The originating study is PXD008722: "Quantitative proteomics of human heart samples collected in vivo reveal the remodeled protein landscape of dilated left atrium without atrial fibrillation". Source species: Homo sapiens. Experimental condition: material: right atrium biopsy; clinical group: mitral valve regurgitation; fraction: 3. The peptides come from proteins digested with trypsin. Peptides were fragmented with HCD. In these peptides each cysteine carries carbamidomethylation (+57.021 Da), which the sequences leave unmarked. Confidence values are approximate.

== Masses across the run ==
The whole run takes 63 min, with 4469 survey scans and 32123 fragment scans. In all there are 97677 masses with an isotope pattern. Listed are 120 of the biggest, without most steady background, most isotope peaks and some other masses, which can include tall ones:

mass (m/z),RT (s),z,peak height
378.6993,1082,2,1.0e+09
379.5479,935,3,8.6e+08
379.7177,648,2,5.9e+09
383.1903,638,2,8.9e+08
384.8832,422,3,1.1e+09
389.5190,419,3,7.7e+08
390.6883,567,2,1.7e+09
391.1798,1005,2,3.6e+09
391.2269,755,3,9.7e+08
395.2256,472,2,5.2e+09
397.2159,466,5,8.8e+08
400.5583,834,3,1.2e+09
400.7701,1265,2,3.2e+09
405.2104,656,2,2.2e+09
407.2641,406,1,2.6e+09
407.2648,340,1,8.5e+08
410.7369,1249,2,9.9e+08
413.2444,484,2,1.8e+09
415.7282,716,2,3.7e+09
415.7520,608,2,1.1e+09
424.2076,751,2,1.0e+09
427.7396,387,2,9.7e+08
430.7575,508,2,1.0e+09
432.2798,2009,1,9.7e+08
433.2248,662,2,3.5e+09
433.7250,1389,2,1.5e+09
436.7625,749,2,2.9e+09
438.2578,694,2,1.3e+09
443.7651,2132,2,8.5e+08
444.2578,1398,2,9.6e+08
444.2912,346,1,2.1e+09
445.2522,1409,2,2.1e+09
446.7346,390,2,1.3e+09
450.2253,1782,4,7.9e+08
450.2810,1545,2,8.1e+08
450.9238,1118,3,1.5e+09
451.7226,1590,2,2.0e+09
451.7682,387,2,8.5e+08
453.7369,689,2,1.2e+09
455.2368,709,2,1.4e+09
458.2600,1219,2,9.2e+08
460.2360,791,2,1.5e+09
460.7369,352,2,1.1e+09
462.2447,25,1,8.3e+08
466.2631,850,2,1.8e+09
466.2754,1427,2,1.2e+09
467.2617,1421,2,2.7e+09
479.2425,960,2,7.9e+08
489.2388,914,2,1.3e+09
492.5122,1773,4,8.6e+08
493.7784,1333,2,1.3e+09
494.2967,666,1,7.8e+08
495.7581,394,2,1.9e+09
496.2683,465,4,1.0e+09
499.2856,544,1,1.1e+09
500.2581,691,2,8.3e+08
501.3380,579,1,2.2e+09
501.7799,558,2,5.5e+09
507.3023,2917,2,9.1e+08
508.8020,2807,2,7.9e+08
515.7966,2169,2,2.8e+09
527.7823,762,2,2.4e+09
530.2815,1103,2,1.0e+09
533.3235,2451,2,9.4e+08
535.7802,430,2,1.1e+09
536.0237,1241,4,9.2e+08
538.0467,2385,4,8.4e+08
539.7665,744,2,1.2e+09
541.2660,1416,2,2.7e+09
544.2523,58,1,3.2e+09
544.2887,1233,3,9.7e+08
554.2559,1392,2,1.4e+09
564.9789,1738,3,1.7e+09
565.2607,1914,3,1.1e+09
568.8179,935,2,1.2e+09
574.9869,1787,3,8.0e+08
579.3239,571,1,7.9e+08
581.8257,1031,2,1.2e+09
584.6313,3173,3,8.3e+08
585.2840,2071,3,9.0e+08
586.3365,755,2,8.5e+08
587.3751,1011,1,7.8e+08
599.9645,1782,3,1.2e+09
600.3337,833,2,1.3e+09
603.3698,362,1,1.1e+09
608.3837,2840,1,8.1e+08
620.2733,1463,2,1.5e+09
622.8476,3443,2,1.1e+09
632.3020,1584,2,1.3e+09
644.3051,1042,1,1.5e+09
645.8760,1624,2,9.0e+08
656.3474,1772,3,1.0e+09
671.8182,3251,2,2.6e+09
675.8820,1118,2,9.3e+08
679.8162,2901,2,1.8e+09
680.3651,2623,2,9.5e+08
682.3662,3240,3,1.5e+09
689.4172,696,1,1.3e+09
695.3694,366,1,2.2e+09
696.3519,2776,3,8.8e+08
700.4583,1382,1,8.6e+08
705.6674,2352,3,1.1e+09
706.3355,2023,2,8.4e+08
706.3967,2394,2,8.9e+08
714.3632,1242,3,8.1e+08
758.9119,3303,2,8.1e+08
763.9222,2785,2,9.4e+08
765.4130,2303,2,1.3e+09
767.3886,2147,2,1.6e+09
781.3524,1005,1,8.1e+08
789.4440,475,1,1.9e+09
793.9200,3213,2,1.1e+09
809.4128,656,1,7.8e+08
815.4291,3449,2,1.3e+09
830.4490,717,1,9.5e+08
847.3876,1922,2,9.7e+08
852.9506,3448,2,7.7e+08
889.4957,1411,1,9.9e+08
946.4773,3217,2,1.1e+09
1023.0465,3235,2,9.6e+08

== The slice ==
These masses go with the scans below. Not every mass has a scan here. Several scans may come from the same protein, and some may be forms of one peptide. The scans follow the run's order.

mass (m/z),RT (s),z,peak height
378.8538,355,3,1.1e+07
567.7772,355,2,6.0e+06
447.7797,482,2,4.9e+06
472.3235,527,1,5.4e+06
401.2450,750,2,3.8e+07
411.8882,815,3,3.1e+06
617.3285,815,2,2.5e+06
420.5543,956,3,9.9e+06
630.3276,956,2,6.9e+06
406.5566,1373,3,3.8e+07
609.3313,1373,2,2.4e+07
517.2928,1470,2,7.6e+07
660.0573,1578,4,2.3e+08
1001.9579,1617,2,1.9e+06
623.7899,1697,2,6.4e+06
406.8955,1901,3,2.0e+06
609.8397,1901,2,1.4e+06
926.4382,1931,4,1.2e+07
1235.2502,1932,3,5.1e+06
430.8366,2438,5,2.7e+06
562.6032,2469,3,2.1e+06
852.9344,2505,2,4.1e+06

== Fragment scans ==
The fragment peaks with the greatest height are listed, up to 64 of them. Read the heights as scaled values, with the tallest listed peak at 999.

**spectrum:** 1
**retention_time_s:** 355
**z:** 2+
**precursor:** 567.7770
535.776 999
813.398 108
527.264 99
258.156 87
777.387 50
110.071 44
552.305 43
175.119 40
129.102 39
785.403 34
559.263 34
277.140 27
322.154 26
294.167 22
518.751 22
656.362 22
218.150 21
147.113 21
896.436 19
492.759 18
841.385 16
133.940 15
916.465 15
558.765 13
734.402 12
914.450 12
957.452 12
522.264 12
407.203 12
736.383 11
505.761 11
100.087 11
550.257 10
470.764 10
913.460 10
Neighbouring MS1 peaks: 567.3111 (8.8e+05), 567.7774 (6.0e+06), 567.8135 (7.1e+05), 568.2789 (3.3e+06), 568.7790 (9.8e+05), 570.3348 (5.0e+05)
Candidates, best first:
1. HRVQYEM[Oxidation]R (prob. 90%)
Source protein: Small ribosomal subunit protein uS10m (MRPS10, P82664)
Ion assignments: p-CH4SO²⁺ (535.776) | b6 (813.398) | y2-CH4SO (258.156) | y6-CH4SO (777.387) | imm(H) (110.071) | y1 (175.119) | a6 (785.403) | p-NH3²⁺ (559.263) | b2-NH3 (277.140) | y2 (322.154) | b2 (294.167) | b7-CH4SO (896.436) | y6 (841.385) | p-H2O²⁺ (558.765) | b6²⁺ (407.203) | y4-CH4SO (550.257)

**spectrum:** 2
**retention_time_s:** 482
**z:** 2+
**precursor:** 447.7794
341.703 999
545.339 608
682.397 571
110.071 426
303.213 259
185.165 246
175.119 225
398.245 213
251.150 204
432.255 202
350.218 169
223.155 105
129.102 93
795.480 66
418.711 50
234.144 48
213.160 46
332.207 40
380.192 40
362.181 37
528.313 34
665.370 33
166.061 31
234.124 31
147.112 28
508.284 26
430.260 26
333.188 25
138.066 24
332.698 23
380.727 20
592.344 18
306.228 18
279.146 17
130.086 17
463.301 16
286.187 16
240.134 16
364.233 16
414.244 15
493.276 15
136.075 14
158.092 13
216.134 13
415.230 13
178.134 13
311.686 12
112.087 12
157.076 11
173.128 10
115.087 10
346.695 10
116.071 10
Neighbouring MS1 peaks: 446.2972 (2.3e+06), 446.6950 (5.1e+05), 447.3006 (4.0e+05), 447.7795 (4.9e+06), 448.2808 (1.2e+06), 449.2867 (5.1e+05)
Candidates, best first:
1. VLHLEKR (prob. 99%)
Source protein: Extended synaptotagmin-2 (ESYT2, A0FGR8)
Ion assignments: y5²⁺ (341.703) | y4 (545.339) | y5 (682.397) | imm(H) (110.071) | y2 (303.213) | a2 (185.165) | y1 (175.119) | y6²⁺ (398.245) | LH internal (251.150) | y3 (432.255) | b3 (350.218) | LH-CO internal (223.155) | y6 (795.480) | b2 (213.160) | b3-H2O (332.207) | HLE internal (380.192) | HLE-H2O internal (362.181) | y4-NH3 (528.313) | y5-NH3 (665.370) | HLEK internal (508.284) | y5-NH3²⁺ (333.188) | y5-H2O²⁺ (332.698) | b5 (592.344) | b4 (463.301) | y2-NH3 (286.187) | LHL internal (364.233) | y3-H2O (414.244) | LHLE internal (493.276) | y1-NH3 (158.092) | y3-NH3 (415.230) | imm(R-NH3) (112.087)

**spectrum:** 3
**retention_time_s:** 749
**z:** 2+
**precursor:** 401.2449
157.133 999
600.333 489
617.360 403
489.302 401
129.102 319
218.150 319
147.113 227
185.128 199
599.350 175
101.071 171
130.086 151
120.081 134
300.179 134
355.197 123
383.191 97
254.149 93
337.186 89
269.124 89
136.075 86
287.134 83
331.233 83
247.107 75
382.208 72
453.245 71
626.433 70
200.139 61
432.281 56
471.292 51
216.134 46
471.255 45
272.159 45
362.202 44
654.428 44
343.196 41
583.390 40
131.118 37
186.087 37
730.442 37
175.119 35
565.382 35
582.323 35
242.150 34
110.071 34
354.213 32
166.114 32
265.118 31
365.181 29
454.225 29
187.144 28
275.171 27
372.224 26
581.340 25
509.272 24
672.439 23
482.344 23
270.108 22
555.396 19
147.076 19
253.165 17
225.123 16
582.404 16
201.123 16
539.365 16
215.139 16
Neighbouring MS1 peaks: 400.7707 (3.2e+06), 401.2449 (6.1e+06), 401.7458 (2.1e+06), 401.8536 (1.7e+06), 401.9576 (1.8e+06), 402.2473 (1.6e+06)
Candidates, best first:
1. ALQGTIAK (prob. 99%)
Source protein: Mitochondrial intermediate peptidase (MIPEP, Q99797)
Ion assignments: a2 (157.133) | y6-NH3 (600.333) | y6 (617.360) | y5 (489.302) | y1-H2O (129.102) | y2 (218.150) | y1 (147.113) | b2 (185.128) | y6-H2O (599.350) | imm(Q) (101.071) | y1-NH3 (130.086) | y6-H2O²⁺ (300.179) | GTI-H2O internal (254.149) | QGT-H2O internal (269.124) | QGT internal (287.134) | y3 (331.233) | b5-H2O (453.245) | y2-H2O (200.139) | y4 (432.281) | y5-H2O (471.292) | b5 (471.255) | GTI internal (272.159) | GTIA internal (343.196) | QG internal (186.087) | y7 (730.442) | LQ internal (242.150) | b5-NH3 (454.225) | TI-CO internal (187.144) | y2-NH3 (201.123) | TI internal (215.139)

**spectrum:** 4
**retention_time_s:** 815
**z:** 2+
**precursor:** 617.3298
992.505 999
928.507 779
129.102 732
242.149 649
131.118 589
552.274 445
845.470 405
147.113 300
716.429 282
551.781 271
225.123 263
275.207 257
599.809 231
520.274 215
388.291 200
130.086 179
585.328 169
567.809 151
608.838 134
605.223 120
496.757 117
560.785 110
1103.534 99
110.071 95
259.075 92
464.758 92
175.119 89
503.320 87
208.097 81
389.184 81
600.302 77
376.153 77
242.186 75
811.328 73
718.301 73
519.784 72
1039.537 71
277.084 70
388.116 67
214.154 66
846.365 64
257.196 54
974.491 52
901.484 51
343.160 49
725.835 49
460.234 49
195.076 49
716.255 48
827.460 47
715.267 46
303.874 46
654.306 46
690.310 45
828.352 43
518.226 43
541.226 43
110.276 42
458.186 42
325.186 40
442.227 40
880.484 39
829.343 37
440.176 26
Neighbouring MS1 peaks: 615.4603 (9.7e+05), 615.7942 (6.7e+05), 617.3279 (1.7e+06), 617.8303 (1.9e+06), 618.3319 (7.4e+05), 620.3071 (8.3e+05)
Candidates, best first:
1. LQM[Oxidation]EVNDIKK (prob. 99%)
Source protein: SH3 domain-containing kinase-binding protein 1 (SH3KBP1, Q96B97)
Ion assignments: y8 (992.505) | y8-CH4SO (928.507) | y1-H2O (129.102) | b2 (242.149) | y9-NH3²⁺ (552.274) | y7 (845.470) | y1 (147.113) | y6 (716.429) | y9-H2O²⁺ (551.781) | b2-NH3 (225.123) | y2 (275.207) | y3 (388.291) | y1-NH3 (130.086) | p-CH4SO²⁺ (585.328) | y8²⁺ (496.757) | y9²⁺ (560.785) | y9-NH3 (1103.534) | M[Oxidation]E-H2O internal (259.075) | y8-CH4SO²⁺ (464.758) | y4 (503.320) | b3 (389.184) | M[Oxidation]EV internal (376.153) | IK internal (242.186) | M[Oxidation]E internal (277.084) | a2 (214.154) | b7 (846.365) | y2-H2O (257.196) | y8-H2O (974.491) | EVN internal (343.160) | y7-H2O (827.460) | b7-H2O (828.352) | b4 (518.226) | EVND internal (458.186) | b3-CH4SO (325.186) | VNDI internal (442.227) | b7-NH3 (829.343)

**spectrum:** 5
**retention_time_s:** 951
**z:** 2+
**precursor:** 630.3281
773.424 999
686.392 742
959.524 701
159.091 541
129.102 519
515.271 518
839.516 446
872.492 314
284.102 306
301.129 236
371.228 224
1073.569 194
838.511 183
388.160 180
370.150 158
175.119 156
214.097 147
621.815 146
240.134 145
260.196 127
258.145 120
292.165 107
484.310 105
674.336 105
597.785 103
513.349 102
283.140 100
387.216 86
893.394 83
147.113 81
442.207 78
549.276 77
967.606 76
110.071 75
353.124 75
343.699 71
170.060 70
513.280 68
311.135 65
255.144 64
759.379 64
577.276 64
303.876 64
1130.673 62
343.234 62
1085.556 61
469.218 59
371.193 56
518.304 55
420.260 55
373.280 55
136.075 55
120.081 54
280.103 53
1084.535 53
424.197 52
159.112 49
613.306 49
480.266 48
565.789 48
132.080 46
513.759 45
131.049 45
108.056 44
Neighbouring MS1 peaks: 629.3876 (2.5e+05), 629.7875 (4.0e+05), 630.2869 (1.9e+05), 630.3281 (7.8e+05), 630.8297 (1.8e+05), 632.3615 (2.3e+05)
Candidates, best first:
1. WNSVSPASAGKR (prob. 99%)
Source protein: Protein LYRIC (MTDH, Q86UE4)
Ion assignments: y8 (773.424) | y7 (686.392) | y10 (959.524) | imm(W) (159.091) | y9 (872.492) | b2-NH3 (284.102) | b2 (301.129) | y11 (1073.569) | b3 (388.160) | b3-H2O (370.150) | y1 (175.119) | p-NH3²⁺ (621.815) | y8²⁺ (387.216) | y7²⁺ (343.699) | b4-H2O (469.218) | SVSP internal (371.193) | y5 (518.304) | y10²⁺ (480.266)

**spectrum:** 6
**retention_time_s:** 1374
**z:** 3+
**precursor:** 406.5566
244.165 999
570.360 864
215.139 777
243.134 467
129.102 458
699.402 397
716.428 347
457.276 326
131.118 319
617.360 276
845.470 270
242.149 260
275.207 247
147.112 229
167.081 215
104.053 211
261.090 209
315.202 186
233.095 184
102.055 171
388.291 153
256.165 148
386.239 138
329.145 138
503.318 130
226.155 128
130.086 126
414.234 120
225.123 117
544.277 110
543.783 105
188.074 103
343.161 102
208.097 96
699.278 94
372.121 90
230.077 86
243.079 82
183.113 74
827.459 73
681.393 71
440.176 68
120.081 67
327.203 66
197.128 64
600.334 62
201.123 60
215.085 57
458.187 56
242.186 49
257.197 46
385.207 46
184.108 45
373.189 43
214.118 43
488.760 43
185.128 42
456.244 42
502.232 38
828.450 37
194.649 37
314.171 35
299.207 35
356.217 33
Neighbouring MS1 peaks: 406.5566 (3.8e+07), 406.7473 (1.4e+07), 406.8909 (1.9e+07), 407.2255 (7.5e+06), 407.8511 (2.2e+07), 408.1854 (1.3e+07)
Compared with scan 4, the neutral mass is about 16.00 Da lighter. Recurring here: scan 4's b2, y1, y2, y3, y4, y6 and y7. Moved by the same mass, divided by the ion's charge: that scan's b3 to 373.189, b4 to 502.232, y8²⁺ to 488.760.
Candidates, best first:
1. LQMEVNDIKK (prob. 99%)
Source protein: SH3 domain-containing kinase-binding protein 1 (SH3KBP1, Q96B97)
Ion assignments: y1-H2O (129.102) | y6-NH3 (699.402) | y6 (716.428) | y5 (617.360) | y7 (845.470) | b2 (242.149) | y2 (275.207) | y1 (147.112) | imm(M) (104.053) | imm(E) (102.055) | y3 (388.291) | VND internal (329.145) | y4 (503.318) | y1-NH3 (130.086) | y7-H2O²⁺ (414.234) | b2-NH3 (225.123) | y9-NH3²⁺ (544.277) | y9-H2O²⁺ (543.783) | EVN internal (343.161) | y7-H2O (827.459) | y5-NH3 (600.334) | EVND internal (458.187) | y2-H2O (257.197) | b3 (373.189) | y8²⁺ (488.760) | b4 (502.232) | y7-NH3 (828.450) | y3²⁺ (194.649)
Likely interfering peptide: LELAAAPK/2 at m/z 406.75, with b2 (243.134) | y2 (244.165) | y3 (315.202) | b3 (356.217) | y4 (386.239) | y5 (457.276) | y6 (570.360)

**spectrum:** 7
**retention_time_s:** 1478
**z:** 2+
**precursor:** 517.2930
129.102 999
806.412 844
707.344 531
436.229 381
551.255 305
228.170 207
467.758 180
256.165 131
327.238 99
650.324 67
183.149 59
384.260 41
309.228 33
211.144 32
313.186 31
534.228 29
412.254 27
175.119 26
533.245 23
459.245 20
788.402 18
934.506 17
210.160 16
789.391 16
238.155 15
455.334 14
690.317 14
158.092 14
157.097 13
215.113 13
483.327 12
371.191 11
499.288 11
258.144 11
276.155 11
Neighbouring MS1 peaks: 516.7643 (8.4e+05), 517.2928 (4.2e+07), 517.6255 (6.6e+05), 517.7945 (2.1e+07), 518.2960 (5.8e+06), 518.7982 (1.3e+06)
Candidates, best first:
1. KVIPGSYNR (prob. 25%)
Source protein: Matrix-remodeling-associated protein 5 (MXRA5, Q9NR99), if the peptide is right
Ion assignments: y7 (806.412) | b2 (228.170) | b2-NH3 (211.144) | y1 (175.119) | y7-H2O (788.402) | b2-H2O (210.160) | y7-NH3 (789.391) | y1-NH3 (158.092)

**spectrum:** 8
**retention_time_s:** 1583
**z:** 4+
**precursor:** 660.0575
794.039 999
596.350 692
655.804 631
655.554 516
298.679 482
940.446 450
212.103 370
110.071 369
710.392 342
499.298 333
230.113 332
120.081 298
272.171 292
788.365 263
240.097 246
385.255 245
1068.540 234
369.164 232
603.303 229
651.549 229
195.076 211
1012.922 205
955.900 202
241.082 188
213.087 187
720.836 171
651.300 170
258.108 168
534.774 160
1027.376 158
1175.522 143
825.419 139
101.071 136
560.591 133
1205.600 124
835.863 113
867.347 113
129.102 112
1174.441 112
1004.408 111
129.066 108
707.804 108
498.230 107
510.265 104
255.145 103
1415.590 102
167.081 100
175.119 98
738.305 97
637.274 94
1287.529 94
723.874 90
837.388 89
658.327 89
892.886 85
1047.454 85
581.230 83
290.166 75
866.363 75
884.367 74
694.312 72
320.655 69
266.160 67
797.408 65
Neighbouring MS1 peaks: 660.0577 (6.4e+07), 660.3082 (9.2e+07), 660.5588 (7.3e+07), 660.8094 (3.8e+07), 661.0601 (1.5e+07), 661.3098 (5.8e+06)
Candidates, best first: no reliable match

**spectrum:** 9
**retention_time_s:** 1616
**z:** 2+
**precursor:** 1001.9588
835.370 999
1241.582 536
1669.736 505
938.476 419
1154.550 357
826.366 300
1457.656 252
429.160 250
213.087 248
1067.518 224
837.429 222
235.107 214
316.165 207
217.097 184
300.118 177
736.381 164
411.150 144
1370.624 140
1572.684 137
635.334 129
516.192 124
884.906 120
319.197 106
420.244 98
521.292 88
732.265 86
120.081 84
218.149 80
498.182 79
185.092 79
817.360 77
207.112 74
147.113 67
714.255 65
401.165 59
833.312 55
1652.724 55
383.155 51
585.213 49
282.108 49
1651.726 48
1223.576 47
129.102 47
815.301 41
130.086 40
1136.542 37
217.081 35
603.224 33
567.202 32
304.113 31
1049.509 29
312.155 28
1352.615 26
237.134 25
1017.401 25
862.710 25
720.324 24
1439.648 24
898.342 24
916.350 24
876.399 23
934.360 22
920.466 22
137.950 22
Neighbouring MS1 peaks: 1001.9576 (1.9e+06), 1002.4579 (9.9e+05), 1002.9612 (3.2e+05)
Candidates, best first:
1. FSVPDSESSETTTNTTTAK (prob. 99%)
Source protein: Protein phosphatase 1 regulatory subunit 12B (PPP1R12B, O60237)
Ion assignments: y16²⁺ (835.370) | y12 (1241.582) | y16 (1669.736) | y9 (938.476) | y11 (1154.550) | y16-H2O²⁺ (826.366) | y14 (1457.656) | PDSE internal (429.160) | PD internal (213.087) | y10 (1067.518) | y8 (837.429) | b2 (235.107) | b3-H2O (316.165) | b2-H2O (217.097) | PDS internal (300.118) | y7 (736.381) | y13 (1370.624) | y15 (1572.684) | y6 (635.334) | PDSES internal (516.192) | y17²⁺ (884.906) | y3 (319.197) | y4 (420.244) | y5 (521.292) | imm(F) (120.081) | y2 (218.149) | PD-CO internal (185.092) | a2 (207.112) | y1 (147.113) | y16-H2O isotope (1652.724) | PDS-H2O internal (282.108) | y16-H2O (1651.726) | y12-H2O (1223.576) | y1-H2O (129.102) | y1-NH3 (130.086) | y11-H2O (1136.542) | SE internal (217.081) | PDSESS internal (603.224) | SES internal (304.113) | y10-H2O (1049.509) | VPD internal (312.155) | y13-H2O (1352.615) | y14-H2O²⁺ (720.324) | y14-H2O (1439.648) | y17-NH3²⁺ (876.399) | y9-H2O (920.466)

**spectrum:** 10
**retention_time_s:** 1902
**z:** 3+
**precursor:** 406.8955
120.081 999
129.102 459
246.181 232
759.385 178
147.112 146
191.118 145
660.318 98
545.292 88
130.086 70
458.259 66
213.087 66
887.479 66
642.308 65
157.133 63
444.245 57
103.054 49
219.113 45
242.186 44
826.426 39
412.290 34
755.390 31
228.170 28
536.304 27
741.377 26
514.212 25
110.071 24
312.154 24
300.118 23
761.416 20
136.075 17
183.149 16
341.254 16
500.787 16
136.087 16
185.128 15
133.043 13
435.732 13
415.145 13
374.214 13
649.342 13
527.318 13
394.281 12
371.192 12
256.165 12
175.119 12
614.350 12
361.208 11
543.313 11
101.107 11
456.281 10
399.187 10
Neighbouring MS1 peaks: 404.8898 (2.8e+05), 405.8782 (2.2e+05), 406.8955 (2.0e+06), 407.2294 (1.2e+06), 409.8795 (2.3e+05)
Candidates, best first:
1. FALKVDSPDVK (prob. 99%)
Source protein: Hepatoma-derived growth factor-related protein 2 (HDGFL2, Q7Z4V5)
Ion assignments: imm(F) (120.081) | y1-H2O (129.102) | y2 (246.181) | y7 (759.385) | y1 (147.112) | a2 (191.118) | y6 (660.318) | y5 (545.292) | y1-NH3 (130.086) | y4 (458.259) | PD internal (213.087) | y8 (887.479) | y6-H2O (642.308) | AL-CO internal (157.133) | y8²⁺ (444.245) | b2 (219.113) | LK internal (242.186) | ALKV internal (412.290) | y2-H2O (228.170) | y10²⁺ (536.304) | y7-H2O (741.377) | PDV internal (312.154) | DSP internal (300.118) | b7 (761.416) | LKV internal (341.254) | y9²⁺ (500.787) | AL internal (185.128) | y8-NH3²⁺ (435.732) | DSPD internal (415.145) | y7-H2O²⁺ (371.192) | y3 (361.208) | imm(K) (101.107) | LKVD internal (456.281) | VDSP internal (399.187)

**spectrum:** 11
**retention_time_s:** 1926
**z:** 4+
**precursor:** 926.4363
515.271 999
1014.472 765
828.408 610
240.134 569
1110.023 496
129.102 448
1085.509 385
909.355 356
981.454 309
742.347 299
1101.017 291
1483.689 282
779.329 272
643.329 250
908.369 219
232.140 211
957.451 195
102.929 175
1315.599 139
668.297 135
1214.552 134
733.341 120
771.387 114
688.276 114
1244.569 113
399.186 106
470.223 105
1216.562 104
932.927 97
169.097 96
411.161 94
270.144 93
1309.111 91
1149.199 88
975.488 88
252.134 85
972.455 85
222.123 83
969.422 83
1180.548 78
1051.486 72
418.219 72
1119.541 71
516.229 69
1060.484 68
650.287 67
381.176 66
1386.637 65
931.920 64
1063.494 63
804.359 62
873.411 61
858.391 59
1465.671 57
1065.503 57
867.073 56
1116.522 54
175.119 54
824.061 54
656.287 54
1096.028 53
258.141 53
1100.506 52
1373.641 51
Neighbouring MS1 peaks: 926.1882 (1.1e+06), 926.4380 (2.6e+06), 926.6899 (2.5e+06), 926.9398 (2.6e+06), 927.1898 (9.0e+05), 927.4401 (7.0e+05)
Candidates, best first:
1. EKPTDTEGLEGSPEKHEPSAVPATEAGEGQQPWGR isolated at M+1 (prob. 98%)
Source protein: Protein phosphatase 1 regulatory subunit 12B (PPP1R12B, O60237)
Ion assignments: y4 (515.271) | y9 (1014.472) | y7 (828.408) | b2-H2O (240.134) | b21²⁺ (1110.023) | y10 (1085.509) | b18²⁺ (981.454) | y14²⁺ (742.347) | b21-H2O²⁺ (1101.017) | y14 (1483.689) | y5 (643.329) | y2 (232.140) | y8 (957.451) | y12 (1315.599) | y11 (1214.552) | y14-H2O²⁺ (733.341) | y6 (771.387) | b12 (1244.569) | PATE internal (399.186) | y8-H2O²⁺ (470.223) | a12 (1216.562) | b17²⁺ (932.927) | b3-H2O²⁺ (169.097) | PAT internal (270.144) | b25²⁺ (1309.111) | PAT-H2O internal (252.134) | b18-H2O²⁺ (972.455) | b20-H2O²⁺ (1051.486) | y3 (418.219) | b20²⁺ (1060.484) | y13 (1386.637) | y14-H2O (1465.671) | y1 (175.119) | b2 (258.141) | b10 (1100.506)

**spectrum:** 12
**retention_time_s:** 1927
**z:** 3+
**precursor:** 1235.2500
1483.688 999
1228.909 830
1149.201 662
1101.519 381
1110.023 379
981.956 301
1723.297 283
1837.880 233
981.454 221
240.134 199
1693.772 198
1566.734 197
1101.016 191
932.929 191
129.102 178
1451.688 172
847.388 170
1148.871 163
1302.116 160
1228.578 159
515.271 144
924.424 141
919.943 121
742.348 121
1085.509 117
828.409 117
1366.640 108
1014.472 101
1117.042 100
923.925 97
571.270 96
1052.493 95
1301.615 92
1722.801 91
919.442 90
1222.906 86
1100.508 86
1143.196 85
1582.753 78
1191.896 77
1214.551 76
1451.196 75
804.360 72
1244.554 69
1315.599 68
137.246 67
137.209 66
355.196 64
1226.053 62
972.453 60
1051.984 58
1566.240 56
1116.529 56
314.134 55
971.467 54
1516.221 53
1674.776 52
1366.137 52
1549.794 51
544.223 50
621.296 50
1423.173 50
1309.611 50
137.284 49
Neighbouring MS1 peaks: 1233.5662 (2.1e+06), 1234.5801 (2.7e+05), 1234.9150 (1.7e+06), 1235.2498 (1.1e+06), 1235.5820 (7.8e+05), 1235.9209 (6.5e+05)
Candidates, best first:
1. EKPTDTEGLEGSPEKHEPSAVPATEAGEGQQPWGR isolated at M+2 (prob. 99%)
Source protein: Protein phosphatase 1 regulatory subunit 12B (PPP1R12B, O60237)
Ion assignments: y14 (1483.688) | p-NH3³⁺ (1228.909) | y33³⁺ isotope (1149.201) | b21-NH3²⁺ (1101.519) | b21²⁺ (1110.023) | b18²⁺ isotope (981.956) | y33²⁺ isotope (1723.297) | y18 (1837.880) | b18²⁺ (981.454) | b2-H2O (240.134) | y30²⁺ isotope (1566.734) | b21-H2O²⁺ (1101.016) | b17²⁺ (932.929) | y28²⁺ isotope (1451.688) | y33³⁺ (1148.871) | y25²⁺ isotope (1302.116) | p-H2O³⁺ (1228.578) | y4 (515.271) | b17-NH3²⁺ (924.424) | y18²⁺ isotope (919.943) | y14²⁺ (742.348) | y10 (1085.509) | y7 (828.409) | y26²⁺ isotope (1366.640) | y9 (1014.472) | b17-H2O²⁺ (923.925) | b5 (571.270) | y20²⁺ (1052.493) | y25²⁺ (1301.615) | y33²⁺ (1722.801) | y18²⁺ (919.442) | b10 (1100.508) | y15 (1582.753) | y11 (1214.551) | y28²⁺ (1451.196) | b12 (1244.554) | y12 (1315.599) | b3 (355.196) | b18-H2O²⁺ (972.453) | b20-NH3²⁺ (1051.984) | y30²⁺ (1566.240) | PTD internal (314.134) | b9 (971.467) | y26²⁺ (1366.137) | PTDTE internal (544.223) | PEKHE internal (621.296)

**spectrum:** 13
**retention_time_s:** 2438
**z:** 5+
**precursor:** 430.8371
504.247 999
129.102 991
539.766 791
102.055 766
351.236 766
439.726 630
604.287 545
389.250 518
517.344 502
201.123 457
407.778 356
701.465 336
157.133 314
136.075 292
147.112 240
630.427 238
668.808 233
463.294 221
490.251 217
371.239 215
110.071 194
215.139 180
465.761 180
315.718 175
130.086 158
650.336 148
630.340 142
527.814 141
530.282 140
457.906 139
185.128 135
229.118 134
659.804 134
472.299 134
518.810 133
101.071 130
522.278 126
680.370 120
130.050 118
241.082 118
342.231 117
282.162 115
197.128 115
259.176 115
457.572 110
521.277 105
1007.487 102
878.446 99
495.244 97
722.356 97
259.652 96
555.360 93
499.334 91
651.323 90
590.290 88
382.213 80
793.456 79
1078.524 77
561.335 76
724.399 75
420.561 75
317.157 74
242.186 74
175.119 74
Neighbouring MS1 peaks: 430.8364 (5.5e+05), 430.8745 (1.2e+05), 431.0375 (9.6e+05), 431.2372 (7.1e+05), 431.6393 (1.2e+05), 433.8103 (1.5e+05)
Candidates, best first: none found

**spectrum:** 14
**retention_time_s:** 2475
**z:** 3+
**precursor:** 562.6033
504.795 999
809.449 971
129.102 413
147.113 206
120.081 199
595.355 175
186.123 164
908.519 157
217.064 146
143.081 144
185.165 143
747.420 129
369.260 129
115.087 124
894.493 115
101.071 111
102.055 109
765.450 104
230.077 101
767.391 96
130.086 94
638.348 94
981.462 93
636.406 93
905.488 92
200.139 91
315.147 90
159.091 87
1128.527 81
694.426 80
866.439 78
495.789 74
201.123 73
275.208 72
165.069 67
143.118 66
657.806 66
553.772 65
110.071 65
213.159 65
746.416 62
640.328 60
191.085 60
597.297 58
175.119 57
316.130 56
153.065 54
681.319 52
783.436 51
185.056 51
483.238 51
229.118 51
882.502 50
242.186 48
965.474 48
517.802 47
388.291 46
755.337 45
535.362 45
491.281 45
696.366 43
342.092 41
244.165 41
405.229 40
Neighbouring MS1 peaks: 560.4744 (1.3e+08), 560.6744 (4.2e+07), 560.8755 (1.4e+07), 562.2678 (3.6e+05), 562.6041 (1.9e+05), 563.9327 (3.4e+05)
Candidates, best first: no reliable match

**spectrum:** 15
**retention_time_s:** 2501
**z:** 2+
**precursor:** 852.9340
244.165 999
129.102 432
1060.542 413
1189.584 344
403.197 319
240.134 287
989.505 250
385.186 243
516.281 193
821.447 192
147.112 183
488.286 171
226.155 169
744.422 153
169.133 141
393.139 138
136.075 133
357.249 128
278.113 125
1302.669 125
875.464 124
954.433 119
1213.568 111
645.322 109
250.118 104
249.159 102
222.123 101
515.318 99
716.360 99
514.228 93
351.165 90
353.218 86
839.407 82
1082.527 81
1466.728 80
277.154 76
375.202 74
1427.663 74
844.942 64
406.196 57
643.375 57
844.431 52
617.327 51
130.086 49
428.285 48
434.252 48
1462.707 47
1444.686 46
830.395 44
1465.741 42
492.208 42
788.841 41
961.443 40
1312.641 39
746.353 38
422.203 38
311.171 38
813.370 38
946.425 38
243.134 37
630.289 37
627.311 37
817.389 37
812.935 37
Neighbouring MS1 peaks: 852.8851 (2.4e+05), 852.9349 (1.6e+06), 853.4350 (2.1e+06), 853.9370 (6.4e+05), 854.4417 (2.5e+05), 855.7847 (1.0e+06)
Candidates, best first:
1. [Gln->pyro-Glu]-QKYLEANMTQSALPK (prob. 99%)
Source protein: Obg-like ATPase 1 (OLA1, Q9NTK5)
Ion assignments: y2 (244.165) | y1-H2O (129.102) | y10 (1060.542) | y11 (1189.584) | b3 (403.197) | b2 (240.134) | y9 (989.505) | b3-H2O (385.186) | b4 (516.281) | y1 (147.112) | a4 (488.286) | y2-H2O (226.155) | y7 (744.422) | imm(Y) (136.075) | y3 (357.249) | y12 (1302.669) | y8 (875.464) | b5 (645.322) | YL-CO internal (249.159) | b2-H2O (222.123) | y5 (515.318) | b6 (716.360) | YL internal (277.154) | a3 (375.202) | YLE internal (406.196) | y6 (643.375) | a5 (617.327) | y1-NH3 (130.086) | y4 (428.285) | b13-NH3 (1444.686) | b7 (830.395) | y13 (1465.741) | b8 (961.443) | b7-NH3 (813.370) | LE internal (243.134) | b11-H2O²⁺ (630.289) | b5-H2O (627.311)

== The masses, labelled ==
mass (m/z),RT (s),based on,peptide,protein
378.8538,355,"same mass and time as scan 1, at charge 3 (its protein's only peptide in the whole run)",HRVQYEM[Oxidation]R,MRPS10 (rests on one peptide)
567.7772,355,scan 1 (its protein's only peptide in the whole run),HRVQYEM[Oxidation]R,MRPS10 (rests on one peptide)
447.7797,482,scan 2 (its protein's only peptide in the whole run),VLHLEKR,ESYT2 (rests on one peptide)
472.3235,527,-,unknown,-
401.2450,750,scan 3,ALQGTIAK,MIPEP
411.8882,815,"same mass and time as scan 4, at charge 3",LQM[Oxidation]EVNDIKK,SH3KBP1
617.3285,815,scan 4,LQM[Oxidation]EVNDIKK,SH3KBP1
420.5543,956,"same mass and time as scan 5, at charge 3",WNSVSPASAGKR,MTDH
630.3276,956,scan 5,WNSVSPASAGKR,MTDH
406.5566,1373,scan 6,LQMEVNDIKK,SH3KBP1
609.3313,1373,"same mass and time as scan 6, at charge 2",LQMEVNDIKK,SH3KBP1
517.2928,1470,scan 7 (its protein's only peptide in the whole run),KVIPGSYNR (only a guess),"MXRA5, if the peptide is right (rests on one peptide)"
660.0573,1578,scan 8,unknown,-
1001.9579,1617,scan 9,FSVPDSESSETTTNTTTAK,PPP1R12B
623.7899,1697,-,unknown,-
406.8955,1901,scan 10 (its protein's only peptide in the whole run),FALKVDSPDVK,HDGFL2 (rests on one peptide)
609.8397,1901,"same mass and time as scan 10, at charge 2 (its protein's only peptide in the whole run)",FALKVDSPDVK,HDGFL2 (rests on one peptide)
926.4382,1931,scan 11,EKPTDTEGLEGSPEKHEPSAVPATEAGEGQQPWGR isolated at M+1,PPP1R12B
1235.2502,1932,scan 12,EKPTDTEGLEGSPEKHEPSAVPATEAGEGQQPWGR isolated at M+2,PPP1R12B
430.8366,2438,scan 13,unknown,-
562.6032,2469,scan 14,unknown,-
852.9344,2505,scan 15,[Gln->pyro-Glu]-QKYLEANMTQSALPK,OLA1

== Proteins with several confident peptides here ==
- Scans 9, 11 and 12: 2 peptides of Protein phosphatase 1 regulatory subunit 12B (PPP1R12B, O60237). These scans cover residues 676-710 and 755-773 of its 982 residues.